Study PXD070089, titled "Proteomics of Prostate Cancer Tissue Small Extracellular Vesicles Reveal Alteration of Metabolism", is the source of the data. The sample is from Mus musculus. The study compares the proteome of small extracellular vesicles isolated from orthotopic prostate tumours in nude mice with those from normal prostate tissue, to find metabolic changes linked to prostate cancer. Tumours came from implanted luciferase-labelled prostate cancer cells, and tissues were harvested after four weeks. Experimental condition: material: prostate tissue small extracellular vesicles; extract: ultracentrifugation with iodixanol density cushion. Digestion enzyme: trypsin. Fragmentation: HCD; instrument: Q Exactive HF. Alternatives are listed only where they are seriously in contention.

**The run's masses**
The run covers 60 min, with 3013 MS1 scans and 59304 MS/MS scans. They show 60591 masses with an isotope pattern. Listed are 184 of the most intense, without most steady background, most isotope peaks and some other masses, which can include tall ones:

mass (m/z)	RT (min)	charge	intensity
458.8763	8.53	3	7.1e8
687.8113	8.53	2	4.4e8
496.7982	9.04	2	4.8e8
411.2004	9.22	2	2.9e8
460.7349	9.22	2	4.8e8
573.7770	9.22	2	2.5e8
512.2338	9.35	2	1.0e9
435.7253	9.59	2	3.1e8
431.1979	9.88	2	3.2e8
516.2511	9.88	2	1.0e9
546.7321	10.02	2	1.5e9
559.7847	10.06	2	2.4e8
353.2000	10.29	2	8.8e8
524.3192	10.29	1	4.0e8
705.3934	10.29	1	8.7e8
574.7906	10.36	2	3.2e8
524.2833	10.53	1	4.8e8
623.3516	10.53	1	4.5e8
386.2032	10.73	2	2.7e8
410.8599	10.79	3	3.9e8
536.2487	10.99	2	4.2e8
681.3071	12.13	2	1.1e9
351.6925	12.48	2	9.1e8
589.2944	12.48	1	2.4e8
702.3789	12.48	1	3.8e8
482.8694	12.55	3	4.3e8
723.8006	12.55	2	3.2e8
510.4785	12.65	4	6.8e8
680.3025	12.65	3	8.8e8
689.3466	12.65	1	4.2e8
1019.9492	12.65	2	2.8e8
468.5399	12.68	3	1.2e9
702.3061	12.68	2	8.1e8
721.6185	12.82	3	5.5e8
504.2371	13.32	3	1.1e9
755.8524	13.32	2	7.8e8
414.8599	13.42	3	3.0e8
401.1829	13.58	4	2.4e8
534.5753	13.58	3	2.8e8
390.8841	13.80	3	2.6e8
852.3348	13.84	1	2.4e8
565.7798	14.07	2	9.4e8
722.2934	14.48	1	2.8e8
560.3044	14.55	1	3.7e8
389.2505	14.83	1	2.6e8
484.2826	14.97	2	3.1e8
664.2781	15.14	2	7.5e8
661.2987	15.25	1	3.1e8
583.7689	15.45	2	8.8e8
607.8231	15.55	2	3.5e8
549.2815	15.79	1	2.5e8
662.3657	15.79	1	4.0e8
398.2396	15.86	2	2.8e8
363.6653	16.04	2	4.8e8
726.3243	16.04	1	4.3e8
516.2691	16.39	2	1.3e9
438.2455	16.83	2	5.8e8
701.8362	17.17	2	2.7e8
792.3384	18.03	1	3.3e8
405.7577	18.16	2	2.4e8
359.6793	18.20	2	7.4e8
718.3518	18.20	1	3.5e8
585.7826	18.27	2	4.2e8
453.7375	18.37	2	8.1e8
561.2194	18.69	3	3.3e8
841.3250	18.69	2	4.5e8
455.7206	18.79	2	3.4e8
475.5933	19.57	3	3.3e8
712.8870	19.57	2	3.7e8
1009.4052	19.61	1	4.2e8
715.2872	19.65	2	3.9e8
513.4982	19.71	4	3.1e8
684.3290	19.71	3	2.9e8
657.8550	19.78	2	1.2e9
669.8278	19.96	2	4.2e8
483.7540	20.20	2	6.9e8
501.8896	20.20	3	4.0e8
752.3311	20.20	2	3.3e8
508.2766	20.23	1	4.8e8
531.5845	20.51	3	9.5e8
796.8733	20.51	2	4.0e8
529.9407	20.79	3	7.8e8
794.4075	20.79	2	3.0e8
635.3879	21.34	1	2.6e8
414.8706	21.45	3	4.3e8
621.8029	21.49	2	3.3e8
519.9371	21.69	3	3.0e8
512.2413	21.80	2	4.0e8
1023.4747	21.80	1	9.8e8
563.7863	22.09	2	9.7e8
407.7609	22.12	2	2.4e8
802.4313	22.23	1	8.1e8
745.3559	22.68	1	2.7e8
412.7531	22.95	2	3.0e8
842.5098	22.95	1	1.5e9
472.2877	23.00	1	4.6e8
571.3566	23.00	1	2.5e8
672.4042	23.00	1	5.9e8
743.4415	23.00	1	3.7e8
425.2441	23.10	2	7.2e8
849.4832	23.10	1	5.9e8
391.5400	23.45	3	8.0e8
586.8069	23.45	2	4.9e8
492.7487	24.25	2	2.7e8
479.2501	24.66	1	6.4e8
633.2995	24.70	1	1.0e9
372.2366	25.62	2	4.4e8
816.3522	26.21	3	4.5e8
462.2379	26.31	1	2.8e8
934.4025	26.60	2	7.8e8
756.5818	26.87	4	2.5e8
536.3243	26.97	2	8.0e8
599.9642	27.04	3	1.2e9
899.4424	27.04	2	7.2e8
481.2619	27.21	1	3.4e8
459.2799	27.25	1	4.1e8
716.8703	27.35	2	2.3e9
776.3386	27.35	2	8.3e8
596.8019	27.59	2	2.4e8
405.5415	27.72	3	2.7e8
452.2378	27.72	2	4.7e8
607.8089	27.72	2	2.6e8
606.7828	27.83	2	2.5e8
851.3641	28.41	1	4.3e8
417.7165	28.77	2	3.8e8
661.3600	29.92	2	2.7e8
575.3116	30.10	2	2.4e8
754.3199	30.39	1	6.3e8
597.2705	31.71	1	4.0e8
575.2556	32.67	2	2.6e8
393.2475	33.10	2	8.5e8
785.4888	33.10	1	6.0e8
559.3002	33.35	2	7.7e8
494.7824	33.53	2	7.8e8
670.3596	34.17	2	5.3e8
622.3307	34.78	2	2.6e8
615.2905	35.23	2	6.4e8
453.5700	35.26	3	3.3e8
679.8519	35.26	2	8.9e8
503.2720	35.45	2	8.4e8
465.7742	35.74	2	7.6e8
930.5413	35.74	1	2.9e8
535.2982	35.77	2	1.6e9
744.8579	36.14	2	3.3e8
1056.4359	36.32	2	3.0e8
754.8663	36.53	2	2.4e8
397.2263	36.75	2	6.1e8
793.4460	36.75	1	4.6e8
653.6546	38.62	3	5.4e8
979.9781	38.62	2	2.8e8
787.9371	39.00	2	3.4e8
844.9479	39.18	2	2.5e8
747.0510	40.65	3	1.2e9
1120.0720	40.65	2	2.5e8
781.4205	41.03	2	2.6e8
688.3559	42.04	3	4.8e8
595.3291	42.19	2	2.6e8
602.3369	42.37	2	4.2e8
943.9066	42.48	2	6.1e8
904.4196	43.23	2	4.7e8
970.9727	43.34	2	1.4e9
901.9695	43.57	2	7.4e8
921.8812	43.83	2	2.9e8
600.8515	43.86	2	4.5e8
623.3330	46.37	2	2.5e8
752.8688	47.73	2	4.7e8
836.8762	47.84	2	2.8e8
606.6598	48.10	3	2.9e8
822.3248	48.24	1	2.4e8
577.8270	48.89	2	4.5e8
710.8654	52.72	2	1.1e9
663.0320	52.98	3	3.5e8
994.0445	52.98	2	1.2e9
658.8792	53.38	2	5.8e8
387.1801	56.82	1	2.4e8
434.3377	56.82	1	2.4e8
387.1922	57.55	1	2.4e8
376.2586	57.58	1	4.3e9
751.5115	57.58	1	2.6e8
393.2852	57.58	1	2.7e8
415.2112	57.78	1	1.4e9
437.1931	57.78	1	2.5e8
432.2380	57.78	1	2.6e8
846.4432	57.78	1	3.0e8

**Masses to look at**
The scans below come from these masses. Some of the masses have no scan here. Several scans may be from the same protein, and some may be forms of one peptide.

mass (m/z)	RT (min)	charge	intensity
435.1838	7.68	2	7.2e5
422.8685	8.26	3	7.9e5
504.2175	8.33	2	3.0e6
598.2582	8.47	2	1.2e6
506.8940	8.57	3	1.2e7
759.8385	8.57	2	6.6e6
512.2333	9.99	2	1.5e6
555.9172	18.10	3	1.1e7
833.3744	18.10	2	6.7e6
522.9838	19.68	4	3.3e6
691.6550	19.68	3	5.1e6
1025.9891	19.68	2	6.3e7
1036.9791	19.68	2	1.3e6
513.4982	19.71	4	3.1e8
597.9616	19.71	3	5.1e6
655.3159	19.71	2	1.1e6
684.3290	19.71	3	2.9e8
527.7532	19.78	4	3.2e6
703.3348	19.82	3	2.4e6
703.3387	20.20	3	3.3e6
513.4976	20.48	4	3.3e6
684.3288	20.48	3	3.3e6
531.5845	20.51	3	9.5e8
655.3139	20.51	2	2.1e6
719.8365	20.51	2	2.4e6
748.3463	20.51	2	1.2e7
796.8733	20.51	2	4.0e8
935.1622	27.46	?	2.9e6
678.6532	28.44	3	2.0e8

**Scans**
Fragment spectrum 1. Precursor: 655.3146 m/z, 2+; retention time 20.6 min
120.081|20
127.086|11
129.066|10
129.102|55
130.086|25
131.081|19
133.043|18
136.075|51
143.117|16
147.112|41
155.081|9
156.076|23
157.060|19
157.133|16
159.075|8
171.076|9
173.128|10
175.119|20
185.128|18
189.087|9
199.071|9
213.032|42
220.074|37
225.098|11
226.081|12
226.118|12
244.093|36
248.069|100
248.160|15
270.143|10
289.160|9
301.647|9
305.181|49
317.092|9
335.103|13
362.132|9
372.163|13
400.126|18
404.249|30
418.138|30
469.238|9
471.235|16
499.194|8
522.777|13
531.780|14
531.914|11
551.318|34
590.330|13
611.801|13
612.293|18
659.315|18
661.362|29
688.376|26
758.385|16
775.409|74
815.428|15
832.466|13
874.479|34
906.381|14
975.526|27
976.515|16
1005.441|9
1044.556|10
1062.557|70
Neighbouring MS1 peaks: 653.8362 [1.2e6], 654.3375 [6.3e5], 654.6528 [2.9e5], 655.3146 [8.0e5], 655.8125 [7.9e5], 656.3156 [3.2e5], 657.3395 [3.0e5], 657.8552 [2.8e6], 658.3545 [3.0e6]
Peptide call: SC[Carbamidomethyl]STVSHFVGTK
How sure: very strong, 99%
Alternatives: none
From: Prostate and testis expressed protein 4 (Pate4, Q09098)
Peak labels: 120.08 -> imm F; 129.10 -> y1-H2O; 130.09 -> y1-NH3; 131.08 -> int. GT-CO; 133.04 -> imm C(cam); 147.11 -> y1; 159.08 -> int. GT; 171.08 -> int. ST-H2O; 189.09 -> int. ST; 220.07 -> a2; 225.10 -> int. SH; 248.07 -> b2; 248.16 -> y2; 305.18 -> y3; 317.09 -> b3-H2O; 335.10 -> b3; 372.16 -> int. SHF; 404.25 -> y4; 418.14 -> b4-H2O; 471.24 -> int. VSHF; 522.78 -> y10-H2O 2+; 531.78 -> y10 2+; 551.32 -> y5; 611.80 -> y11 2+; 688.38 -> y6; 758.39 -> y7-NH3; 775.41 -> y7; 874.48 -> y8; 906.38 -> b8; 975.53 -> y9; 1005.44 -> b9; 1044.56 -> y10-H2O; 1062.56 -> y10

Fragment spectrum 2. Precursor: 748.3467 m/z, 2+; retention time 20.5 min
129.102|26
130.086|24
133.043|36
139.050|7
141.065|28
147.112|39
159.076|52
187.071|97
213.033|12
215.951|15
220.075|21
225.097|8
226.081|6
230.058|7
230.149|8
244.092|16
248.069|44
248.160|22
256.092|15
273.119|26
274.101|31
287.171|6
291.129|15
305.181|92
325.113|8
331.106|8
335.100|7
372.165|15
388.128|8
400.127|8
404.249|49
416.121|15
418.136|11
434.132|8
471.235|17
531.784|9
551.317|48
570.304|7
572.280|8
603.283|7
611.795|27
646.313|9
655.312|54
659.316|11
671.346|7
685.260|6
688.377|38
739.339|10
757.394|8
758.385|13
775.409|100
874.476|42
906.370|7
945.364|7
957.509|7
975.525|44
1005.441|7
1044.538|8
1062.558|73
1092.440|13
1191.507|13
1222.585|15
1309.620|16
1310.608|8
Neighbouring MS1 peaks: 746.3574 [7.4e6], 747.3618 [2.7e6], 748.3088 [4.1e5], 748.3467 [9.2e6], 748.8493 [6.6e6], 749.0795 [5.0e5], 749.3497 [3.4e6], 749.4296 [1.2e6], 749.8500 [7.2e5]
Compared with scan 1, this peptide measures about 186.06 Da heavier. The two peak together, so the shorter may have broken off the longer in the ion source. Recurring here: that scan's y5, y6, y7, y8, y9, y10, y10 2+ and y11 2+. Shifted by that mass: scan 1's b2 to 434.13 (b4 here), b8 to 1092.44 (b10 here), b9 to 1191.51 (b11 here).
Peptide call: GESC[Carbamidomethyl]STVSHFVGTK
How sure: very strong, 99%
Alternatives: none
From: Prostate and testis expressed protein 4 (Pate4, Q09098)
Peak labels: 129.10 -> y1-H2O; 130.09 -> y1-NH3; 133.04 -> imm C(cam); 147.11 -> y1; 159.08 -> a2; 187.07 -> b2; 220.08 -> int. SC[Carbamidomethyl]-CO; 225.10 -> int. SH; 230.06 -> int. SC[Carbamidomethyl]-H2O; 230.15 -> y2-H2O; 248.07 -> int. SC[Carbamidomethyl]; 248.16 -> y2; 256.09 -> b3-H2O; 274.10 -> b3; 287.17 -> y3-H2O; 305.18 -> y3; 335.10 -> int. SC[Carbamidomethyl]S; 372.17 -> int. SHF; 404.25 -> y4; 416.12 -> b4-H2O; 434.13 -> b4; 471.24 -> int. VSHF; 531.78 -> y10 2+; 551.32 -> y5; 603.28 -> y11-NH3 2+; 611.80 -> y11 2+; 646.31 -> y12-H2O 2+; 655.31 -> y12 2+; 671.35 -> y6-NH3; 688.38 -> y6; 739.34 -> parent-H2O 2+; 757.39 -> y7-H2O; 758.39 -> y7-NH3; 775.41 -> y7; 874.48 -> y8; 945.36 -> b9; 957.51 -> y9-H2O; 975.53 -> y9; 1044.54 -> y10-H2O; 1062.56 -> y10; 1092.44 -> b10; 1191.51 -> b11; 1222.59 -> y11; 1309.62 -> y12

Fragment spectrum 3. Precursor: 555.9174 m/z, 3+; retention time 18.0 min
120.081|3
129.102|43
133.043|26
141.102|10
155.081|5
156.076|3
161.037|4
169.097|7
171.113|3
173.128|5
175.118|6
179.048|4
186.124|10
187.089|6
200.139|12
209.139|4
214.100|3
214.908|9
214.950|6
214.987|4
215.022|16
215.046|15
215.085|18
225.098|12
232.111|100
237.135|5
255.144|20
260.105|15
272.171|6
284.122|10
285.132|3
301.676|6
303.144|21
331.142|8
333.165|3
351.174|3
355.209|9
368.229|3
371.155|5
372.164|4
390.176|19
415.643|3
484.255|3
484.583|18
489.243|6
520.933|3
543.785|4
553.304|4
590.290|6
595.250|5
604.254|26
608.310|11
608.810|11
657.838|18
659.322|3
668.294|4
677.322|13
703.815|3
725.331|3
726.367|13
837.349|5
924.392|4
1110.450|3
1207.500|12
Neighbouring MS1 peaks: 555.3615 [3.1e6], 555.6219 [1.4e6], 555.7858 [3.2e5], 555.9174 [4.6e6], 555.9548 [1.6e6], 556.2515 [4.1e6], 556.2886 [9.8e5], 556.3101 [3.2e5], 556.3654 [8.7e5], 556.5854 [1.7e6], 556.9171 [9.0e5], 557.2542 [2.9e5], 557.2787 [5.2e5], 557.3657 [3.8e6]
Peptide call: C[Carbamidomethyl]VAKPGESC[Carbamidomethyl]STVSHF
How sure: very strong, 99%
Alternatives: none
From: Prostate and testis expressed protein 4 (Pate4, Q09098)
Peak labels: 120.08 -> imm F; 133.04 -> a1; 155.08 -> int. PG; 171.11 -> int. VA; 200.14 -> int. AK; 225.10 -> int. SH; 232.11 -> a2; 260.11 -> b2; 284.12 -> int. PGE; 285.13 -> y2-H2O; 303.14 -> y2; 331.14 -> b3; 371.16 -> int. PGES; 372.16 -> y3-H2O; 390.18 -> y3; 489.24 -> y4; 590.29 -> y5; 595.25 -> y11-H2O 2+; 604.25 -> y11 2+; 668.29 -> y12 2+; 677.32 -> y6; 703.82 -> y13 2+; 725.33 -> b7-NH3; 837.35 -> y7; 924.39 -> y8; 1110.45 -> y10; 1207.50 -> y11

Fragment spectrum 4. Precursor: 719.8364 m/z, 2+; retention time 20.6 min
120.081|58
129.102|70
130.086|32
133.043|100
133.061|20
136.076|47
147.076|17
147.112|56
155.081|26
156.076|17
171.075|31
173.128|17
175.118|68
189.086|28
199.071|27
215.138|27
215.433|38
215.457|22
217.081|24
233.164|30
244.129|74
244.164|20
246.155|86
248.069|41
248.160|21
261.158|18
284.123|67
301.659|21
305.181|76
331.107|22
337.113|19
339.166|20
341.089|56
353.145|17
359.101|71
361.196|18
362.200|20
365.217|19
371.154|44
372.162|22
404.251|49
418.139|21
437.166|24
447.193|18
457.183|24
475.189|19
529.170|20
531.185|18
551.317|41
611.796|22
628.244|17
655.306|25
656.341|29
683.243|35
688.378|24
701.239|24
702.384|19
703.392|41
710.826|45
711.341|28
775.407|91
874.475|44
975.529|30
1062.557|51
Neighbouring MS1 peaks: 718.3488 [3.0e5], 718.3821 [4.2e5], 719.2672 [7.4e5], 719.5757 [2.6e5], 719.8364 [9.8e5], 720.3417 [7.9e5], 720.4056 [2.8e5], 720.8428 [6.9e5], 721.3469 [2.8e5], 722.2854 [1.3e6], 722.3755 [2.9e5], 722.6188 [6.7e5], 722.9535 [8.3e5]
Against scan 2, this peptide measures about 57.02 Da lighter. The two peak together, so the shorter may have broken off the longer in the ion source. Shared peaks include that scan's y5, y6, y7, y8, y9, y10, y11 2+ and y12 2+. Shifted by that mass: scan 2's b3 to 217.08 (b2 here).
Peptide call: ESC[Carbamidomethyl]STVSHFVGTK
How sure: very strong, 99%
Alternatives: none
From: Prostate and testis expressed protein 4 (Pate4, Q09098)
Peak labels: 120.08 -> imm F; 129.10 -> y1-H2O; 130.09 -> y1-NH3; 133.04 -> imm C(cam); 147.11 -> y1; 189.09 -> a2; 199.07 -> b2-H2O; 217.08 -> b2; 248.16 -> y2; 305.18 -> y3; 359.10 -> b3-H2O; 372.16 -> int. SHF; 404.25 -> y4; 551.32 -> y5; 611.80 -> y11 2+; 655.31 -> y12 2+; 688.38 -> y6; 710.83 -> parent-H2O 2+; 775.41 -> y7; 874.48 -> y8; 975.53 -> y9; 1062.56 -> y10

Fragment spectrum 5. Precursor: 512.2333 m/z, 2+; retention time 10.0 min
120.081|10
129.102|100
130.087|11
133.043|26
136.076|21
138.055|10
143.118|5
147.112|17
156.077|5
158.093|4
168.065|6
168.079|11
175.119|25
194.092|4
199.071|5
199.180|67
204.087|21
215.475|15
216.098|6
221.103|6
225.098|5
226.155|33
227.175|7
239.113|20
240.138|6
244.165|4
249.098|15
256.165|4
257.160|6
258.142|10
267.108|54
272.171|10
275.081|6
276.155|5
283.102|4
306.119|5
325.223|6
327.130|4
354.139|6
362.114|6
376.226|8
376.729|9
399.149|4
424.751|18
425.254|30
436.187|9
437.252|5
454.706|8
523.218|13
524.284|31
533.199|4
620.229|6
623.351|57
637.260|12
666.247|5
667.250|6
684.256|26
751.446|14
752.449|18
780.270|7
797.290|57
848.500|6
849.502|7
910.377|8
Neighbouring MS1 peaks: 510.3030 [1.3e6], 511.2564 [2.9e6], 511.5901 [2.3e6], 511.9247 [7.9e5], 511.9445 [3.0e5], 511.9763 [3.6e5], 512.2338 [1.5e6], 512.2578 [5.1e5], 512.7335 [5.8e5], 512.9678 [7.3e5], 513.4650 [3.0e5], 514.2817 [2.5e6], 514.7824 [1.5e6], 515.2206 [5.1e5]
Peptide call: LIC[Carbamidomethyl]NSC[Carbamidomethyl]EK
How sure: very strong, 99%
Alternatives: none
From: Prostate and testis expressed protein 4 (Pate4, Q09098)
Peak labels: 129.10 -> y1-H2O; 130.09 -> y1-NH3; 133.04 -> imm C(cam); 147.11 -> y1; 199.18 -> a2; 227.18 -> b2; 258.14 -> y2-H2O; 276.16 -> y2; 362.11 -> int. C[Carbamidomethyl]NS; 399.15 -> y6 2+; 436.19 -> y3; 523.22 -> y4; 620.23 -> y5-NH3; 637.26 -> y5; 780.27 -> y6-NH3; 797.29 -> y6; 910.38 -> y7

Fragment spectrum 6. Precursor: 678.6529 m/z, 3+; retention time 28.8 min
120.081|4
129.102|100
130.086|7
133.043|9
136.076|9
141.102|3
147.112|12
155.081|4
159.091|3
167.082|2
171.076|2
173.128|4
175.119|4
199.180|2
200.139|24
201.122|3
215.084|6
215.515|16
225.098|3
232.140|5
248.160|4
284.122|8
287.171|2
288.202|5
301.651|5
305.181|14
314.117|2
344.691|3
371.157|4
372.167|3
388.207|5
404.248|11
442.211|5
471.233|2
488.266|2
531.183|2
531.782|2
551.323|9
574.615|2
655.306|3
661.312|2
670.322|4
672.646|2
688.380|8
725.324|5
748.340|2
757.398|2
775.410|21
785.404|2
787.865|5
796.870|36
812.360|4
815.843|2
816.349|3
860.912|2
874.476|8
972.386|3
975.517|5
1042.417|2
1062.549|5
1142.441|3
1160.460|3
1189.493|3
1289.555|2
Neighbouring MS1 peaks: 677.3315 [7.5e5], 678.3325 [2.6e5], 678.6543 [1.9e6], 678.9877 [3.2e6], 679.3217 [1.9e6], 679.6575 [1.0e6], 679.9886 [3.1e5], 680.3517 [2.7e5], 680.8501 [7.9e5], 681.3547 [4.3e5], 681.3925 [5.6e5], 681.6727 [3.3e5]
Relative to scan 2, the neutral mass is about 538.26 Da heavier. Recurring here: scan 2's y5, y6, y7, y8, y9, y10, y10 2+ and y12 2+. Shifted by that mass: that scan's b2 to 725.32 (b7 here), b3 to 812.36 (b8 here), b4 to 972.39 (b9 here).
Peptide call: C[Pyro-carbamidomethyl]VAKPGESC[Carbamidomethyl]STVSHFVGTK
How sure: moderate, 70%
Alternatives: anything else (very weak, 30%)
From: Prostate and testis expressed protein 4 (Pate4, Q09098), if the peptide is right
Peak labels: 120.08 -> imm F; 129.10 -> y1-H2O; 130.09 -> y1-NH3; 133.04 -> imm C(cam); 147.11 -> y1; 155.08 -> int. PG; 173.13 -> int. TV-CO; 200.14 -> int. AK; 201.12 -> int. TV; 215.08 -> a2; 225.10 -> int. SH; 248.16 -> y2; 284.12 -> int. PGE; 287.17 -> y3-H2O; 305.18 -> y3; 314.12 -> b3; 344.69 -> y6 2+; 371.16 -> int. PGES; 372.17 -> int. SHF; 388.21 -> y7 2+; 404.25 -> y4; 442.21 -> b4; 471.23 -> int. VSHF; 488.27 -> y9 2+; 531.18 -> int. PGESC[Carbamidomethyl]; 531.78 -> y10 2+; 551.32 -> y5; 655.31 -> y12 2+; 672.65 -> parent-H2O 3+; 688.38 -> y6; 725.32 -> b7; 748.34 -> y14 2+; 757.40 -> y7-H2O; 775.41 -> y7; 787.87 -> y15-H2O 2+; 796.87 -> y15 2+; 812.36 -> b8; 815.84 -> b15 2+; 816.35 -> b15 2+ M+1; 860.91 -> y16 2+; 874.48 -> y8; 972.39 -> b9; 975.52 -> y9; 1062.55 -> y10; 1142.44 -> b11-H2O; 1160.46 -> b11

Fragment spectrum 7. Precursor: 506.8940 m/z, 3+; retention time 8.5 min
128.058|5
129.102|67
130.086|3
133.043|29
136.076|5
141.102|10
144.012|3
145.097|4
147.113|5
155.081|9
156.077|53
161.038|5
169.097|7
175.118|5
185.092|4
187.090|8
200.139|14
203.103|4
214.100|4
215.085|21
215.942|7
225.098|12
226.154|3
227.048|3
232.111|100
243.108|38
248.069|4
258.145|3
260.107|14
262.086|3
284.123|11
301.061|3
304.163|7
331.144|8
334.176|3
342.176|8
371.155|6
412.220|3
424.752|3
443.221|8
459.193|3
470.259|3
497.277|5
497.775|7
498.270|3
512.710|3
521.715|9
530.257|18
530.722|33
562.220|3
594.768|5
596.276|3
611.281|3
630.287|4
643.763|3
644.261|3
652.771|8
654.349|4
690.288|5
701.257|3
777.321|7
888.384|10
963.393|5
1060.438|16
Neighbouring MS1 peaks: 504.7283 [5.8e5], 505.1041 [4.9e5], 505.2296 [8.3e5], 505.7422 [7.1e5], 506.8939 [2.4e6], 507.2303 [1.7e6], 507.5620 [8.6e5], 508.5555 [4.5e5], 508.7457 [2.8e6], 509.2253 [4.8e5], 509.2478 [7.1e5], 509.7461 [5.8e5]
Against scan 3, this peptide measures about 147.07 Da lighter. Shared peaks include scan 3's b2 and b3. Moved by the same mass: that scan's y2 to 156.08 (y1 here), y3 to 243.11 (y2 here), y4 to 342.18 (y3 here), y5 to 443.22 (y4 here), y6 to 530.26 (y5 here).
Peptide call: C[Carbamidomethyl]VAKPGESC[Carbamidomethyl]STVSH
How sure: very strong, 99%
Alternatives: none
From: Prostate and testis expressed protein 4 (Pate4, Q09098)
Peak labels: 133.04 -> a1; 155.08 -> int. PG; 156.08 -> y1; 200.14 -> int. AK; 225.10 -> y2-H2O; 226.15 -> int. KP; 232.11 -> a2; 243.11 -> y2; 248.07 -> int. SC[Carbamidomethyl]; 260.11 -> b2; 284.12 -> int. PGE; 331.14 -> b3; 342.18 -> y3; 371.16 -> int. PGES; 412.22 -> int. KPGE; 443.22 -> y4; 521.72 -> y10-H2O 2+; 530.26 -> y5; 530.72 -> y10 2+; 594.77 -> y11 2+; 630.29 -> y12 2+; 690.29 -> y6; 777.32 -> y7; 1060.44 -> y10

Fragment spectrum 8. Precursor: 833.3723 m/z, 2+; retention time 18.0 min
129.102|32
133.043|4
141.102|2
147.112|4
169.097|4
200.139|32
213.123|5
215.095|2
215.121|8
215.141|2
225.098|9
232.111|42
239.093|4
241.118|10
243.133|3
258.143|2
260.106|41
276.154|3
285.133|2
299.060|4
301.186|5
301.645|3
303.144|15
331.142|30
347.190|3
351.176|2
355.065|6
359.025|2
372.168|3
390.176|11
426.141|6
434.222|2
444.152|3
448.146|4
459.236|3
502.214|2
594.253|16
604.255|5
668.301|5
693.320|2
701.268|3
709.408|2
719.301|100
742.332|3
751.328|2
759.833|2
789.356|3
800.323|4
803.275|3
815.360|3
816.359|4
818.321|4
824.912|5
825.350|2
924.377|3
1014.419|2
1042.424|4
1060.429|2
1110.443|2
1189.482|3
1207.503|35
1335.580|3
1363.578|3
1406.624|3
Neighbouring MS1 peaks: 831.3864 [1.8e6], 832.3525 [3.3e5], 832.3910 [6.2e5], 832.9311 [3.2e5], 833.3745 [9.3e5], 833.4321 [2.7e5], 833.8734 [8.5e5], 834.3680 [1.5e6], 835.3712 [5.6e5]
The same neutral mass as scan 3, in a different charge state and at about the same time. The peaks in common include scan 3's b3, y2, y3, y8, y10, y11, y11 2+ and y12 2+.
Peptide call: C[Carbamidomethyl]VAKPGESC[Carbamidomethyl]STVSHF
How sure: very strong, 99%
Alternatives: none
From: Prostate and testis expressed protein 4 (Pate4, Q09098)
Peak labels: 133.04 -> a1; 232.11 -> a2; 260.11 -> b2; 285.13 -> y2-H2O; 303.14 -> y2; 331.14 -> b3; 372.17 -> y3-H2O; 390.18 -> y3; 459.24 -> b4; 604.26 -> y11 2+; 668.30 -> y12 2+; 924.38 -> y8; 1110.44 -> y10; 1189.48 -> y11-H2O; 1207.50 -> y11; 1335.58 -> y12; 1363.58 -> b13; 1406.62 -> y13

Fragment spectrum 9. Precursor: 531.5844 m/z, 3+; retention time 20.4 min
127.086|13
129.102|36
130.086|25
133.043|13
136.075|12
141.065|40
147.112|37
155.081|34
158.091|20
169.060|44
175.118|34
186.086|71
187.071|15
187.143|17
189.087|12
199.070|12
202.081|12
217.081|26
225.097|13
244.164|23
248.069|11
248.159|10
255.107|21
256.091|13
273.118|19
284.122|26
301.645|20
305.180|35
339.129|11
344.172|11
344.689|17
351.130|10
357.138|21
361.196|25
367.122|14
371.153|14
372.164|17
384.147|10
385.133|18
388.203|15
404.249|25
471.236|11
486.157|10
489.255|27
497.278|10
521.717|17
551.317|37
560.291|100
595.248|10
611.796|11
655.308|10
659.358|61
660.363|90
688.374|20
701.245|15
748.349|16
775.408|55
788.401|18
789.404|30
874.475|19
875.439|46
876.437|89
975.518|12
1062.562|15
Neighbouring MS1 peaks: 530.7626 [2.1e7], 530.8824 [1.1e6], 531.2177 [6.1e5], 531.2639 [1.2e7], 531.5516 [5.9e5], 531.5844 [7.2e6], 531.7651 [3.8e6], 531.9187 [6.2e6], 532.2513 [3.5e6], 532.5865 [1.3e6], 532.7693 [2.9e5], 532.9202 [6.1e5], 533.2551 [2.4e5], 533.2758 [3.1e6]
Compared with scan 2, this peptide measures about 97.05 Da heavier. The two peak together, so the shorter may have broken off the longer in the ion source. The peaks in common include that scan's y5, y6, y7, y8, y9, y10, y11 2+ and y12 2+. Moved by the same mass: scan 2's b2 to 284.12 (b3 here), b3 to 371.15 (b4 here).
Peptide call: PGESC[Carbamidomethyl]STVSHFVGTK
How sure: very strong, 99%
Alternatives: none
From: Prostate and testis expressed protein 4 (Pate4, Q09098)
Peak labels: 127.09 -> a2; 129.10 -> y1-H2O; 130.09 -> y1-NH3; 133.04 -> imm C(cam); 147.11 -> y1; 155.08 -> b2; 248.16 -> y2; 284.12 -> b3; 305.18 -> y3; 344.69 -> y6 2+; 371.15 -> b4; 372.16 -> int. SHF; 388.20 -> y7 2+; 404.25 -> y4; 471.24 -> int. VSHF; 521.72 -> b10 2+; 551.32 -> y5; 595.25 -> b11 2+; 611.80 -> y11 2+; 655.31 -> y12 2+; 688.37 -> y6; 701.25 -> b7-H2O; 748.35 -> y14 2+; 775.41 -> y7; 874.48 -> y8; 975.52 -> y9; 1062.56 -> y10

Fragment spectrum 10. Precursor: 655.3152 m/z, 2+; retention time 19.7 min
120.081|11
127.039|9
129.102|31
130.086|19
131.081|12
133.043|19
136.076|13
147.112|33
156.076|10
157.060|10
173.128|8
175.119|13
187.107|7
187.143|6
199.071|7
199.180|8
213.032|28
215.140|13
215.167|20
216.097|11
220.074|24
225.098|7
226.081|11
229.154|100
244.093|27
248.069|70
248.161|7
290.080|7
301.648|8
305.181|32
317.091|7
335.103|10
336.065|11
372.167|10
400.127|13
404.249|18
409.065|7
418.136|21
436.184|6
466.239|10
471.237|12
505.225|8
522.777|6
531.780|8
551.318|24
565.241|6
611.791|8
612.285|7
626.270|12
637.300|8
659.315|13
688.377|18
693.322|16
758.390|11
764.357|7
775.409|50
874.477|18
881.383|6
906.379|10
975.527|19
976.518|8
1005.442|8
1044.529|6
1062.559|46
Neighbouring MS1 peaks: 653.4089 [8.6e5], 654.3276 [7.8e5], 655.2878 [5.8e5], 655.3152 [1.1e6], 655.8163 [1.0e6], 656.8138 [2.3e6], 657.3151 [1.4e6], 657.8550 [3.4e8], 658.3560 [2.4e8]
Same precursor as scan 1. Recurring here: that scan's y5, y6, y7, y8, y9, y10, y10 2+ and y11 2+.
Peptide call: SC[Carbamidomethyl]STVSHFVGTK
How sure: very strong, 99%
Alternatives: none
From: Prostate and testis expressed protein 4 (Pate4, Q09098)
Peak labels: 120.08 -> imm F; 129.10 -> y1-H2O; 130.09 -> y1-NH3; 133.04 -> imm C(cam); 147.11 -> y1; 187.11 -> int. VS; 220.07 -> a2; 225.10 -> int. SH; 248.07 -> b2; 248.16 -> y2; 305.18 -> y3; 317.09 -> b3-H2O; 335.10 -> b3; 372.17 -> int. SHF; 404.25 -> y4; 418.14 -> b4-H2O; 471.24 -> int. VSHF; 522.78 -> y10-H2O 2+; 531.78 -> y10 2+; 551.32 -> y5; 611.79 -> y11 2+; 688.38 -> y6; 758.39 -> y7-NH3; 775.41 -> y7; 874.48 -> y8; 906.38 -> b8; 975.53 -> y9; 1005.44 -> b9; 1062.56 -> y10

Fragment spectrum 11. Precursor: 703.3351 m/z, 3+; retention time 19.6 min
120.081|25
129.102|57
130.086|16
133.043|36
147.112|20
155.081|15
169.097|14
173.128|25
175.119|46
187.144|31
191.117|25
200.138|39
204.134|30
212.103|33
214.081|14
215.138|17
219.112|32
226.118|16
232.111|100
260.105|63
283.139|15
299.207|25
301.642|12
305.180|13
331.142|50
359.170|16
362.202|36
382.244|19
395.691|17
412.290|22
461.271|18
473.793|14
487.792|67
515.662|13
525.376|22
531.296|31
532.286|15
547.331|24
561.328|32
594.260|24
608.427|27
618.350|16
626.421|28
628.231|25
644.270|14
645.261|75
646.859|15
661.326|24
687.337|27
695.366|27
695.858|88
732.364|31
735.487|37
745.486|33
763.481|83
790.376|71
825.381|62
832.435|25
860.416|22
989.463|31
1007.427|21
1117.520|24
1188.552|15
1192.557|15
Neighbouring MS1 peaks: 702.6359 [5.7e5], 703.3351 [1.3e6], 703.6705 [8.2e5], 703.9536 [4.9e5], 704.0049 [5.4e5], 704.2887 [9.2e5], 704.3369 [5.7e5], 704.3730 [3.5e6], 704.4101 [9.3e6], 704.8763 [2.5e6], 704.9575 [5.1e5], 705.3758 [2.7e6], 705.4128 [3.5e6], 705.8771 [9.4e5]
Peptide call: none found

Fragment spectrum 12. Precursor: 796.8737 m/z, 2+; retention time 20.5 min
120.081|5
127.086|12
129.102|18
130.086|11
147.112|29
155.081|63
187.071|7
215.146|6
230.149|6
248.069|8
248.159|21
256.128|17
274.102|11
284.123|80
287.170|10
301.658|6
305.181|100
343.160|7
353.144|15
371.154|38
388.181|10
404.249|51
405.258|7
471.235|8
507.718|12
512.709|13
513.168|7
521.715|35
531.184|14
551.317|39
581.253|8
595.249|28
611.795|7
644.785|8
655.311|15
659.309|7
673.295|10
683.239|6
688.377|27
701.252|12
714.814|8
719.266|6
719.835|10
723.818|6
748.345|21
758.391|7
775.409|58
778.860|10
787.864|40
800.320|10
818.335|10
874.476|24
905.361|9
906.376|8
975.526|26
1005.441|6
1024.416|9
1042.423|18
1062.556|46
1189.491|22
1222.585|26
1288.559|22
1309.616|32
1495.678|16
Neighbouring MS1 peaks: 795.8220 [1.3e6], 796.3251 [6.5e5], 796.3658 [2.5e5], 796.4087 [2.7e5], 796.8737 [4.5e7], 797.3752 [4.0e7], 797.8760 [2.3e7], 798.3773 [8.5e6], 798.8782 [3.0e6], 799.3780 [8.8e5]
The same neutral mass as scan 9, at another charge and at about the same time. Recurring here: that scan's y6, y7, y8, y9, y10, y11 2+, y12 2+ and y14 2+.
Peptide call: PGESC[Carbamidomethyl]STVSHFVGTK
How sure: very strong, 99%
Alternatives: none
From: Prostate and testis expressed protein 4 (Pate4, Q09098)
Peak labels: 120.08 -> imm F; 127.09 -> a2; 129.10 -> y1-H2O; 130.09 -> y1-NH3; 147.11 -> y1; 155.08 -> b2; 187.07 -> int. GE; 230.15 -> y2-H2O; 248.07 -> int. SC[Carbamidomethyl]; 248.16 -> y2; 256.13 -> a3; 274.10 -> int. GES; 284.12 -> b3; 287.17 -> y3-H2O; 305.18 -> y3; 343.16 -> a4; 353.14 -> b4-H2O; 371.15 -> b4; 404.25 -> y4; 471.24 -> int. VSHF; 512.71 -> b10-H2O 2+; 521.72 -> b10 2+; 531.18 -> b5; 551.32 -> y5; 595.25 -> b11 2+; 611.80 -> y11 2+; 644.79 -> b12 2+; 655.31 -> y12 2+; 673.30 -> b13 2+; 688.38 -> y6; 701.25 -> b7-H2O; 714.81 -> b14-H2O 2+; 719.27 -> b7; 719.84 -> y13 2+; 723.82 -> b14 2+; 748.35 -> y14 2+; 775.41 -> y7; 787.86 -> parent-H2O 2+; 800.32 -> b8-H2O; 818.34 -> b8; 874.48 -> y8; 905.36 -> b9; 975.53 -> y9; 1024.42 -> b10-H2O; 1042.42 -> b10; 1062.56 -> y10; 1189.49 -> b11; 1222.59 -> y11; 1288.56 -> b12; 1309.62 -> y12; 1495.68 -> y14

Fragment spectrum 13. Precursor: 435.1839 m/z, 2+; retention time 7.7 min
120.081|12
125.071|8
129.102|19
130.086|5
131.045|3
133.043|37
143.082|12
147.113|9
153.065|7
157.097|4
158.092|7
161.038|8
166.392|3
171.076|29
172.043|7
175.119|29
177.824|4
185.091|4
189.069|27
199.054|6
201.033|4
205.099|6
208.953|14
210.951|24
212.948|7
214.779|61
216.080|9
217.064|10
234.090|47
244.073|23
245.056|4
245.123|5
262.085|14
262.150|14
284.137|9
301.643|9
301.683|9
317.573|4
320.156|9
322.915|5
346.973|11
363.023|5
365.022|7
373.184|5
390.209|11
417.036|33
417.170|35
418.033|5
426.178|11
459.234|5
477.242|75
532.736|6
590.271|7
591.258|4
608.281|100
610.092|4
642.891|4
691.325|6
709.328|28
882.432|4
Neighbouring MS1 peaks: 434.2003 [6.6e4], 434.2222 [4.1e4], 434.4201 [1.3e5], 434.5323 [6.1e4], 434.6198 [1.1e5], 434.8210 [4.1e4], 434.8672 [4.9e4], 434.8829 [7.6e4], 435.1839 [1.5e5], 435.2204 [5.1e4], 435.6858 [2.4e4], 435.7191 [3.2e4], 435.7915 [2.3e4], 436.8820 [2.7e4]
Peptide call: C[Carbamidomethyl]TMSQSR
How sure: very strong, 99%
Alternatives: none
From: Prostate and testis expressed protein 4 (Pate4, Q09098)
Peak labels: 133.04 -> a1; 158.09 -> y1-NH3; 175.12 -> y1; 234.09 -> a2; 244.07 -> b2-H2O; 245.12 -> y2-NH3; 262.09 -> b2; 262.15 -> y2; 373.18 -> y3-NH3; 390.21 -> y3; 426.18 -> parent-H2O 2+; 459.23 -> y4-H2O; 477.24 -> y4; 590.27 -> y5-H2O; 591.26 -> y5-NH3; 608.28 -> y5; 691.33 -> y6-H2O; 709.33 -> y6

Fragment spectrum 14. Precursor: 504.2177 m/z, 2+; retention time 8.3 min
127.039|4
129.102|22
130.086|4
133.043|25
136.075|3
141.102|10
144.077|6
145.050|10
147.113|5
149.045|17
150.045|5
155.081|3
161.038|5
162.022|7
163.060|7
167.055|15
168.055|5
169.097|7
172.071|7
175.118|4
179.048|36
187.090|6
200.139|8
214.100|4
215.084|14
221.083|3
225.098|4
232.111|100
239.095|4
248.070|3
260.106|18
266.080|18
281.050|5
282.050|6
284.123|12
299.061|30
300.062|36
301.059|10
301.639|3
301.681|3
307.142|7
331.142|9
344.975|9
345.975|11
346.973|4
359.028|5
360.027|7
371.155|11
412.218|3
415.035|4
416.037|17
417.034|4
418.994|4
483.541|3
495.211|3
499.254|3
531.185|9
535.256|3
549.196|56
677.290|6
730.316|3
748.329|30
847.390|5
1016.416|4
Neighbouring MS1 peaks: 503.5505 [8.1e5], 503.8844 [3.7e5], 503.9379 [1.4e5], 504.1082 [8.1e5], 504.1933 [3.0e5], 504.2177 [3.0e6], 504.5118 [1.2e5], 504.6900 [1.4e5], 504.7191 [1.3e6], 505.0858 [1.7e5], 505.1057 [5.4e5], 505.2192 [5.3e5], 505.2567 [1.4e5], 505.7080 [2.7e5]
Compared with scan 7, this peptide measures about 511.24 Da lighter. The peaks in common include scan 7's b2 and b3. Shifted by that mass: scan 7's y6 to 179.05 (y1 here), y7 to 266.08 (y2 here), y10 to 549.20 (y5 here).
Peptide call: C[Carbamidomethyl]VAKPGESC[Carbamidomethyl]
How sure: very strong, 99%
Alternatives: none
From: Prostate and testis expressed protein 4 (Pate4, Q09098)
Peak labels: 133.04 -> a1; 155.08 -> int. PG; 161.04 -> y1-H2O; 179.05 -> y1; 200.14 -> int. AK; 232.11 -> a2; 248.07 -> y2-H2O; 260.11 -> b2; 266.08 -> y2; 284.12 -> int. PGE; 331.14 -> b3; 371.16 -> int. PGES; 412.22 -> int. KPGE; 495.21 -> parent-H2O 2+; 531.19 -> y5-H2O; 549.20 -> y5; 677.29 -> y6; 730.32 -> y7-H2O; 748.33 -> y7; 847.39 -> y8

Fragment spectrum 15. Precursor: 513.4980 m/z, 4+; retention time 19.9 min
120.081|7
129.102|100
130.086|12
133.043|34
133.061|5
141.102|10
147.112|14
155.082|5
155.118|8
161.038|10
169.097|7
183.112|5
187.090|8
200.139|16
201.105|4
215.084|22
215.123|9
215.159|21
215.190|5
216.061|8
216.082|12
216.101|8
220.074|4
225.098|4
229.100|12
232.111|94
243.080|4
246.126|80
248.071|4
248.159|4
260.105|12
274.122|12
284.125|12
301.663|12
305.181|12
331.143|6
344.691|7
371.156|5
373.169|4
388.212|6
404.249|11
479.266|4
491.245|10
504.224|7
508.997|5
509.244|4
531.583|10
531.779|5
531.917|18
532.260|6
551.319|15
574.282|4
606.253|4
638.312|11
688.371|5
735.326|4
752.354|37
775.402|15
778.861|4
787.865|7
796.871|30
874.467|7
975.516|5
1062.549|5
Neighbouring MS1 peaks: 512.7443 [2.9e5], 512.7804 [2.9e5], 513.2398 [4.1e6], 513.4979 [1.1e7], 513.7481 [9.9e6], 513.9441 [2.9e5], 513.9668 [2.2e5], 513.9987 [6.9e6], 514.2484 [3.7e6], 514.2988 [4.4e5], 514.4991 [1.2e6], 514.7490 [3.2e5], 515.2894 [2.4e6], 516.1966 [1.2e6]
Relative to scan 3, this peptide measures about 385.23 Da heavier. Recurring here: that scan's b2 and b3. Shifted by that mass: scan 3's y2 to 688.37 (y6 here), y3 to 775.40 (y7 here), y4 to 874.47 (y8 here), y5 to 975.52 (y9 here), y6 to 1062.55 (y10 here).
Peptide call: C[Carbamidomethyl]VAKPGESC[Carbamidomethyl]STVSHFVGTK
How sure: very strong, 99%
Alternatives: none
From: Prostate and testis expressed protein 4 (Pate4, Q09098)
Peak labels: 120.08 -> imm F; 129.10 -> y1-H2O; 130.09 -> y1-NH3; 133.04 -> a1; 147.11 -> y1; 232.11 -> a2; 248.16 -> y2; 260.11 -> b2; 284.13 -> int. PGE; 305.18 -> y3; 331.14 -> b3; 344.69 -> y6 2+; 371.16 -> int. PGES; 388.21 -> y7 2+; 404.25 -> y4; 479.27 -> y9-H2O 2+; 509.00 -> parent-H2O 4+; 509.24 -> parent-NH3 4+; 531.58 -> y15 3+; 531.78 -> y10 2+; 531.92 -> y15 3+ M+1; 551.32 -> y5; 574.28 -> y16 3+; 688.37 -> y6; 775.40 -> y7; 787.87 -> y15-H2O 2+; 796.87 -> y15 2+; 874.47 -> y8; 975.52 -> y9; 1062.55 -> y10

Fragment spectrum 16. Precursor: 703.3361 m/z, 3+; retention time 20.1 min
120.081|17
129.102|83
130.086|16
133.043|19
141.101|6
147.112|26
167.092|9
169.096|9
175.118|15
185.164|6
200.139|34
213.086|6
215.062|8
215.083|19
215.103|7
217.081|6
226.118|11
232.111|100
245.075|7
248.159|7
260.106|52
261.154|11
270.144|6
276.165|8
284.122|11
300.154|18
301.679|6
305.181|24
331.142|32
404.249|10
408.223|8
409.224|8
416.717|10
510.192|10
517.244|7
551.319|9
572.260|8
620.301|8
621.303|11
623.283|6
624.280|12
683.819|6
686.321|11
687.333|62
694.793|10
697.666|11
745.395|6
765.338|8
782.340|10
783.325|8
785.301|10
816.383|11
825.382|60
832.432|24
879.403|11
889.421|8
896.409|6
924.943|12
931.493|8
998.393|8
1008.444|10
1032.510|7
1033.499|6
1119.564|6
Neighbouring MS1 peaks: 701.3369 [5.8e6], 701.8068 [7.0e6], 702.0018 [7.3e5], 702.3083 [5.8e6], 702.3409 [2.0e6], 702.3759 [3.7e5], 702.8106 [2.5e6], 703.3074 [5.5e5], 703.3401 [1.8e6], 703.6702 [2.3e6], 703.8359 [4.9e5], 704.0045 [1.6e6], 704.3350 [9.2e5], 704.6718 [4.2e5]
Relative to scan 15, this peptide measures about 57.02 Da heavier. The peaks in common include that scan's b2, b3, y1, y2, y3, y4 and y5. Shifted by that mass, divided by the ion's charge: that scan's y6 to 745.40, y7 to 832.43, y7 2+ to 416.72, y8 to 931.49, y10 to 1119.56.
Peptide call: C[Carbamidomethyl]VAKPGESC[Carbamidomethyl]STVSH[Carbamidomethyl]FVGTK
How sure: strong, 90%
Alternatives: none
From: Prostate and testis expressed protein 4 (Pate4, Q09098)
Peak labels: 120.08 -> imm F; 129.10 -> y1-H2O; 130.09 -> y1-NH3; 133.04 -> a1; 147.11 -> y1; 200.14 -> int. AK; 217.08 -> int. ES; 232.11 -> a2; 248.16 -> y2; 260.11 -> b2; 276.17 -> y5 2+; 284.12 -> int. PGE; 305.18 -> y3; 331.14 -> b3; 404.25 -> y4; 416.72 -> y7 2+; 551.32 -> y5; 683.82 -> y12 2+; 697.67 -> parent-NH3 3+; 745.40 -> y6; 816.38 -> y15-H2O 2+; 825.38 -> y15 2+; 832.43 -> y7; 889.42 -> y16 2+; 924.94 -> y17 2+; 931.49 -> y8; 1119.56 -> y10

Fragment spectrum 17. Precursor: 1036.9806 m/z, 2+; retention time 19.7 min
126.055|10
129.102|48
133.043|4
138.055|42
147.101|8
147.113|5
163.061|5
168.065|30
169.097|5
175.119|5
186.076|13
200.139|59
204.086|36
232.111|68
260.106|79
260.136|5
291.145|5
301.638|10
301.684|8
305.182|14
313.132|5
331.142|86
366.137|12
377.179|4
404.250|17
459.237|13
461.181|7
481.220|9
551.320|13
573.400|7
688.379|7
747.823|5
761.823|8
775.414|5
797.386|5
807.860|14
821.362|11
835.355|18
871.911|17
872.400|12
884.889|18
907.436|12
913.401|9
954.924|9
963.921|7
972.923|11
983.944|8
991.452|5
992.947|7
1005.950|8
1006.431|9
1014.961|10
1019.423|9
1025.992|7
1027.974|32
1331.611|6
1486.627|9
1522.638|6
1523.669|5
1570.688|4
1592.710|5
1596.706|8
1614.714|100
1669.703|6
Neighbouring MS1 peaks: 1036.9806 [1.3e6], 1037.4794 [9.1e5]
Relative to scan 15, the neutral mass is about 21.98 Da heavier. Recurring here: scan 15's b2, b3, y1, y3, y4, y5, y6 and y7. Moved by the same mass, divided by the ion's charge: scan 15's y15 2+ to 807.86.
Peptide call: C[Carbamidomethyl]VAKPGESC[Carbamidomethyl]STVSHFVGTK with a sodium ion in place of a proton (+21.982 Da) (unlocalised)
How sure: strong, 90%
Alternatives: none
From: Prostate and testis expressed protein 4 (Pate4, Q09098)
Peak labels: 129.10 -> y1-H2O; 133.04 -> a1; 147.11 -> y1; 200.14 -> int. AK; 232.11 -> a2; 260.11 -> b2; 305.18 -> y3; 313.13 -> b3-H2O; 331.14 -> b3; 404.25 -> y4; 459.24 -> b4; 551.32 -> y5; 688.38 -> y6; 761.82 -> b14 2+; 775.41 -> y7; 807.86 -> y15 2+; 835.36 -> b15 2+; 871.91 -> y16 2+; 884.89 -> b16 2+; 907.44 -> y17 2+; 913.40 -> b17 2+; 954.92 -> b18-H2O 2+; 963.92 -> b18 2+; 1027.97 -> parent-H2O 2+; 1522.64 -> b14; 1596.71 -> y15-H2O; 1614.71 -> y15; 1669.70 -> b15

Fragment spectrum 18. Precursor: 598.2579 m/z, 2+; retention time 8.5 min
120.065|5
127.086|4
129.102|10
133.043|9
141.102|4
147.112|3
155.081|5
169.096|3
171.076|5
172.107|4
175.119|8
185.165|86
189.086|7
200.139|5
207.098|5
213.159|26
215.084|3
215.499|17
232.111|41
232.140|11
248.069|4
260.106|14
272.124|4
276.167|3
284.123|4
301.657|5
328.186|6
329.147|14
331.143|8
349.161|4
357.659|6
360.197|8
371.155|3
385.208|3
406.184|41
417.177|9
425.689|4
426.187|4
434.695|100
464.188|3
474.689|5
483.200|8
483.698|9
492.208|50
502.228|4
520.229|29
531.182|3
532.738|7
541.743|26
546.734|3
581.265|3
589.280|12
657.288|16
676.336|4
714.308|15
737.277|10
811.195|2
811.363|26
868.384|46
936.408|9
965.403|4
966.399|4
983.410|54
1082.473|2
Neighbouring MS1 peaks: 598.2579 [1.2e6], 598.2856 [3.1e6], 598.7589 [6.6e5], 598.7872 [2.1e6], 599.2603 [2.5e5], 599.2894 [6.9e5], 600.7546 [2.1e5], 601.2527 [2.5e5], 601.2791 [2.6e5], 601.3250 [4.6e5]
Peptide call: C[Carbamidomethyl]VAKPGESC[Carbamidomethyl]ST
How sure: weak, 50%
Alternatives: anything else (weak, 50%)
From: Prostate and testis expressed protein 4 (Pate4, Q09098), if the peptide is right
Peak labels: 120.07 -> y1; 133.04 -> a1; 189.09 -> y2-H2O; 207.10 -> y2; 232.11 -> a2; 260.11 -> b2; 284.12 -> int. PGE; 331.14 -> b3; 371.16 -> int. PGES; 531.18 -> int. PGESC[Carbamidomethyl]; 737.28 -> y7; 936.41 -> y9

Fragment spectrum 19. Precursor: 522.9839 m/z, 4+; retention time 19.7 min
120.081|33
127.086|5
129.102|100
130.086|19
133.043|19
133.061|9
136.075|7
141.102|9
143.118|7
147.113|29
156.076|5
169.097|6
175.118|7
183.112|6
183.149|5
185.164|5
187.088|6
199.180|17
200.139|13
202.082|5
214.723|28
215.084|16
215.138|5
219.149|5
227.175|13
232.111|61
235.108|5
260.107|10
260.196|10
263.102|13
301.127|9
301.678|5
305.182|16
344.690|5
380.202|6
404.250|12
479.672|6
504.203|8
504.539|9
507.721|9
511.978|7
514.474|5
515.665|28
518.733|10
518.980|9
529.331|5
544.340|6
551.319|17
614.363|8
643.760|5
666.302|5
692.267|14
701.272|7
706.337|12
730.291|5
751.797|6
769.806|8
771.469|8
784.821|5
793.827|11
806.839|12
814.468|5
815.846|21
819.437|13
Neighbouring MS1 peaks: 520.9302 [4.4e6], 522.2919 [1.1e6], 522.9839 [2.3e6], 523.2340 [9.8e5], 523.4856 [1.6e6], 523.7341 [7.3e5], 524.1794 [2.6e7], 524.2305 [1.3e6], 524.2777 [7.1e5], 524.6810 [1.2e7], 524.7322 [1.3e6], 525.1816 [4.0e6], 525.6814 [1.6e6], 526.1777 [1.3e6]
Peptide call: C[Carbamidomethyl]VAKPGESC[Carbamidomethyl]STVSHFVGTK, carrying a calcium ion in place of two protons (+37.947 Da) at an undetermined site
How sure: weak, 40%
Alternatives: anything else (weak, 60%)
From: Prostate and testis expressed protein 4 (Pate4, Q09098), if the peptide is right
Peak labels: 120.08 -> imm F; 129.10 -> y1-H2O; 130.09 -> y1-NH3; 133.04 -> a1; 147.11 -> y1; 232.11 -> a2; 260.11 -> b2; 305.18 -> y3; 344.69 -> y6 2+; 404.25 -> y4; 551.32 -> y5; 692.27 -> b13-H2O 2+; 701.27 -> b13 2+; 730.29 -> y13-NH3 2+; 769.81 -> b14 2+; 806.84 -> y15-H2O 2+; 815.85 -> y15 2+

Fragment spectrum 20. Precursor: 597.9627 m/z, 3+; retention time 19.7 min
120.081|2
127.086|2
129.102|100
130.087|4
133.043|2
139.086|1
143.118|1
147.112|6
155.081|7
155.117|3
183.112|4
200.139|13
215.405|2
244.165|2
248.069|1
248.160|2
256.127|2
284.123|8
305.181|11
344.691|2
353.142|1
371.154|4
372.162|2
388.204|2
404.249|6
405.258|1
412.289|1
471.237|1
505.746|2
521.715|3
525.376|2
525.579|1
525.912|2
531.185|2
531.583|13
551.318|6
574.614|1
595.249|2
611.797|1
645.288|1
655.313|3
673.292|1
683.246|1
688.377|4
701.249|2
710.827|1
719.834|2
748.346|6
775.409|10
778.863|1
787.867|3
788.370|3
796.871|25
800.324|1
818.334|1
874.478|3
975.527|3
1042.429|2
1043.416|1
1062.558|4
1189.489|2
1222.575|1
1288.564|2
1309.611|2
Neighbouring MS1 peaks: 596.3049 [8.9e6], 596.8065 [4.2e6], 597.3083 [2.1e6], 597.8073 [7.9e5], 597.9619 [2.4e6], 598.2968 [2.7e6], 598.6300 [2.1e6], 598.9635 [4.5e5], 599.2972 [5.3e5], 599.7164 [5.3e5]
Compared with scan 12, the neutral mass is about 199.13 Da heavier. The peaks in common include scan 12's y8, y9, y10, y11 2+, y12, y12 2+, y13 2+ and y14 2+.
Peptide call: AKPGESC[Carbamidomethyl]STVSHFVGTK
How sure: very strong, 99%
Alternatives: none
From: Prostate and testis expressed protein 4 (Pate4, Q09098)
Peak labels: 120.08 -> imm F; 127.09 -> int. PG-CO; 129.10 -> y1-H2O; 130.09 -> y1-NH3; 133.04 -> imm C(cam); 147.11 -> y1; 155.08 -> int. PG; 183.11 -> b2-NH3; 200.14 -> b2; 248.07 -> int. SC[Carbamidomethyl]; 248.16 -> y2; 284.12 -> int. PGE; 305.18 -> y3; 344.69 -> y6 2+; 371.15 -> int. PGES; 388.20 -> y7 2+; 404.25 -> y4; 471.24 -> int. VSHF; 531.19 -> int. PGESC[Carbamidomethyl]; 531.58 -> y15 3+; 551.32 -> y5; 611.80 -> y11 2+; 655.31 -> y12 2+; 688.38 -> y6; 710.83 -> y13-H2O 2+; 719.83 -> y13 2+; 748.35 -> y14 2+; 775.41 -> y7; 787.87 -> y15-H2O 2+; 788.37 -> y15-H2O 2+ M+1; 796.87 -> y15 2+; 800.32 -> b8-NH3; 874.48 -> y8; 975.53 -> y9; 1062.56 -> y10; 1309.61 -> y12

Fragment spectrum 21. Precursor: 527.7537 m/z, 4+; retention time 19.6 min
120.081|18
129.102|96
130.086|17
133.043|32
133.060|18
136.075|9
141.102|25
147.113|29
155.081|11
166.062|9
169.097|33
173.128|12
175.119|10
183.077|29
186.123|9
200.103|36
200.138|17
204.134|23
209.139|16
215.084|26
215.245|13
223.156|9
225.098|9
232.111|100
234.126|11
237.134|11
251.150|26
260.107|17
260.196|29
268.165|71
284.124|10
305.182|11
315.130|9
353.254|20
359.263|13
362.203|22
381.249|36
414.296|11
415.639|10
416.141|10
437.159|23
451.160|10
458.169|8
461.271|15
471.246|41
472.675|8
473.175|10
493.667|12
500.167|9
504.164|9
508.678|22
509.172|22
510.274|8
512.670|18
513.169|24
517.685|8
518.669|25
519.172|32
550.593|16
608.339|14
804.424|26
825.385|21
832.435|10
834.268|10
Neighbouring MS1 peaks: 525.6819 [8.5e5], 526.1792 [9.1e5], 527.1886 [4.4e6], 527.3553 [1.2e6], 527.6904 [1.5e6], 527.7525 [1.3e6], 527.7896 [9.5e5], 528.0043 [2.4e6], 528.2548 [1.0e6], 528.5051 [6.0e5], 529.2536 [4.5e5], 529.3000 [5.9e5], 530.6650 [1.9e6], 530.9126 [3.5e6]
The same neutral mass and time as scan 16, whose b2, y3, y7 and y15 2+ are here too. So it is probably the same peptide, though this scan can't settle it alone.
Peptide call: not identified

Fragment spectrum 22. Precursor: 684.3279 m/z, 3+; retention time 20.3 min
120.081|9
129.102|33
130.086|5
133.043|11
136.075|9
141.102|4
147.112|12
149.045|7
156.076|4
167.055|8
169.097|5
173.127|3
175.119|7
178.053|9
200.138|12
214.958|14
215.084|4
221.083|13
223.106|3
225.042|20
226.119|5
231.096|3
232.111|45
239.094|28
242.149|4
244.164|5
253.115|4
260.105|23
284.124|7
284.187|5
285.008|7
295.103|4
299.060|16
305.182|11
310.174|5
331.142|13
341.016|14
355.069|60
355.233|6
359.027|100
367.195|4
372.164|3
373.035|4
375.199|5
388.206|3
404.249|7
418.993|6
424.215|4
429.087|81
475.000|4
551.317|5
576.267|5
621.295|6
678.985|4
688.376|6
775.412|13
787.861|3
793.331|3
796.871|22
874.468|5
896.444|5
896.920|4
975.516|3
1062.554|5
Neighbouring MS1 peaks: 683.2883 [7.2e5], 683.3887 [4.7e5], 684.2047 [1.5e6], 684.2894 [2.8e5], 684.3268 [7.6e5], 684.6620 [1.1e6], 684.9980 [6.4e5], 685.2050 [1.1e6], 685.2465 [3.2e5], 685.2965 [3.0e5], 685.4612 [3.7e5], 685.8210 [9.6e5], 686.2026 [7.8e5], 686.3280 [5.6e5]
The same neutral mass as scan 15, at another charge and at about the same time. Shared peaks include that scan's y5, y6, y7, y7 2+, y8, y9, y10 and y15 2+.
Peptide call: C[Carbamidomethyl]VAKPGESC[Carbamidomethyl]STVSHFVGTK
How sure: very strong, 99%
Alternatives: none
From: Prostate and testis expressed protein 4 (Pate4, Q09098)
Peak labels: 120.08 -> imm F; 129.10 -> y1-H2O; 130.09 -> y1-NH3; 133.04 -> a1; 147.11 -> y1; 232.11 -> a2; 260.11 -> b2; 284.12 -> int. PGE; 305.18 -> y3; 331.14 -> b3; 372.16 -> int. SHF; 388.21 -> y7 2+; 404.25 -> y4; 551.32 -> y5; 688.38 -> y6; 775.41 -> y7; 787.86 -> y15-H2O 2+; 796.87 -> y15 2+; 874.47 -> y8; 896.44 -> y17 2+; 975.52 -> y9; 1062.55 -> y10

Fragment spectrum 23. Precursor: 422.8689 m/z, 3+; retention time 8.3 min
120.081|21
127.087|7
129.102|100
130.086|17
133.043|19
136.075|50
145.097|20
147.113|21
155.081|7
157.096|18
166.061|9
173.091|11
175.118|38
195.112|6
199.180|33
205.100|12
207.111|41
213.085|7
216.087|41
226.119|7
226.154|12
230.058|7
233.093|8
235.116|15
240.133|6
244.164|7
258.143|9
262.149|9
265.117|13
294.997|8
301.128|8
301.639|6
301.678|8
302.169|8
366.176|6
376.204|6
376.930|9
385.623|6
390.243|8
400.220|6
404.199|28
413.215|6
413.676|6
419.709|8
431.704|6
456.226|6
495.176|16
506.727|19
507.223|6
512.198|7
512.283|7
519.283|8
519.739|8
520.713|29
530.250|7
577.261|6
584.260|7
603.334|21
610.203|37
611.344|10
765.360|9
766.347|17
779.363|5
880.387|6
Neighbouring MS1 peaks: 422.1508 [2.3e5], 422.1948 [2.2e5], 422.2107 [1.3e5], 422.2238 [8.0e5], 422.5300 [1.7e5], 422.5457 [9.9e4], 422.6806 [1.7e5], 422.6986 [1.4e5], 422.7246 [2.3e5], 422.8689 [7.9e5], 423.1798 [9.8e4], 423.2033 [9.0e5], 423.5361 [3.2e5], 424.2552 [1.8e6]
Against scan 5, this peptide measures about 243.13 Da heavier. Shifted by that mass, divided by the ion's charge: that scan's y1 to 390.24 (y3 here), y2 to 519.28 (y4 here), y4 to 766.35 (y6 here), y5 to 880.39 (y7 here), y6 2+ to 520.71 (y8 2+ here).
Peptide call: LIC[Carbamidomethyl]NSC[Carbamidomethyl]EKSR
How sure: very strong, 99%
Alternatives: none
From: Prostate and testis expressed protein 4 (Pate4, Q09098)
Peak labels: 133.04 -> imm C(cam); 175.12 -> y1; 199.18 -> a2; 262.15 -> y2; 390.24 -> y3; 512.20 -> y8-NH3 2+; 519.28 -> y4; 520.71 -> y8 2+; 766.35 -> y6; 880.39 -> y7

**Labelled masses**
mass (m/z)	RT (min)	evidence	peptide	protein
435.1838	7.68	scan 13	C[Carbamidomethyl]TMSQSR	Pate4
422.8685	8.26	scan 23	LIC[Carbamidomethyl]NSC[Carbamidomethyl]EKSR	Pate4
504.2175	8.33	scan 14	C[Carbamidomethyl]VAKPGESC[Carbamidomethyl]	Pate4
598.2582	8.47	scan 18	C[Carbamidomethyl]VAKPGESC[Carbamidomethyl]ST (only a guess)	Pate4, if the peptide is right
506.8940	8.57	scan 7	C[Carbamidomethyl]VAKPGESC[Carbamidomethyl]STVSH	Pate4
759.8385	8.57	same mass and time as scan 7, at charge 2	C[Carbamidomethyl]VAKPGESC[Carbamidomethyl]STVSH	Pate4
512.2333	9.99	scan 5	LIC[Carbamidomethyl]NSC[Carbamidomethyl]EK	Pate4
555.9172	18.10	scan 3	C[Carbamidomethyl]VAKPGESC[Carbamidomethyl]STVSHF	Pate4
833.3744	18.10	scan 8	C[Carbamidomethyl]VAKPGESC[Carbamidomethyl]STVSHF	Pate4
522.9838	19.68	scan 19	C[Carbamidomethyl]VAKPGESC[Carbamidomethyl]STVSHFVGTK + a calcium ion in place of two protons (+37.947 Da) (site open) (only a guess)	Pate4, if the peptide is right
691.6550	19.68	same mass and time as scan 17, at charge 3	C[Carbamidomethyl]VAKPGESC[Carbamidomethyl]STVSHFVGTK and a sodium ion in place of a proton (+21.982 Da), position not fixed by the fragments	Pate4
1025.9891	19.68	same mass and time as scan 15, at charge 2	C[Carbamidomethyl]VAKPGESC[Carbamidomethyl]STVSHFVGTK	Pate4
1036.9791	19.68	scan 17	C[Carbamidomethyl]VAKPGESC[Carbamidomethyl]STVSHFVGTK with a sodium ion in place of a proton (+21.982 Da); the site is not settled	Pate4
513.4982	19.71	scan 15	C[Carbamidomethyl]VAKPGESC[Carbamidomethyl]STVSHFVGTK	Pate4
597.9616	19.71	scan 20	AKPGESC[Carbamidomethyl]STVSHFVGTK	Pate4
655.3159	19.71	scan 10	SC[Carbamidomethyl]STVSHFVGTK	Pate4
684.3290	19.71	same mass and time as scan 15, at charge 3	C[Carbamidomethyl]VAKPGESC[Carbamidomethyl]STVSHFVGTK	Pate4
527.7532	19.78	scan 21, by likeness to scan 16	C[Carbamidomethyl]VAKPGESC[Carbamidomethyl]STVSH[Carbamidomethyl]FVGTK	Pate4
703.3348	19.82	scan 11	unknown	-
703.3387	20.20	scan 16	C[Carbamidomethyl]VAKPGESC[Carbamidomethyl]STVSH[Carbamidomethyl]FVGTK	Pate4
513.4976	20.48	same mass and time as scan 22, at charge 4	C[Carbamidomethyl]VAKPGESC[Carbamidomethyl]STVSHFVGTK	Pate4
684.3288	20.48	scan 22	C[Carbamidomethyl]VAKPGESC[Carbamidomethyl]STVSHFVGTK	Pate4
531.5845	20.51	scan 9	PGESC[Carbamidomethyl]STVSHFVGTK	Pate4
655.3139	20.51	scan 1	SC[Carbamidomethyl]STVSHFVGTK	Pate4
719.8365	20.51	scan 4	ESC[Carbamidomethyl]STVSHFVGTK	Pate4
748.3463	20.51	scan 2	GESC[Carbamidomethyl]STVSHFVGTK	Pate4
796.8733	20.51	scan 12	PGESC[Carbamidomethyl]STVSHFVGTK	Pate4
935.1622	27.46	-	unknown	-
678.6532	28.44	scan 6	C[Pyro-carbamidomethyl]VAKPGESC[Carbamidomethyl]STVSHFVGTK (uncertain)	Pate4, if the peptide is right

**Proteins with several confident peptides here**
- Scans 1, 2, 3, 4, 5, 7, 8, 9, 10, 12, 13, 14, 15, 16, 17, 20, 22 and 23: 12 peptides of Prostate and testis expressed protein 4 (Pate4, Q09098). These scans cover residues 24-33 and 37-62 of its 99 residues. Scans 6, 18 and 19 may belong here too.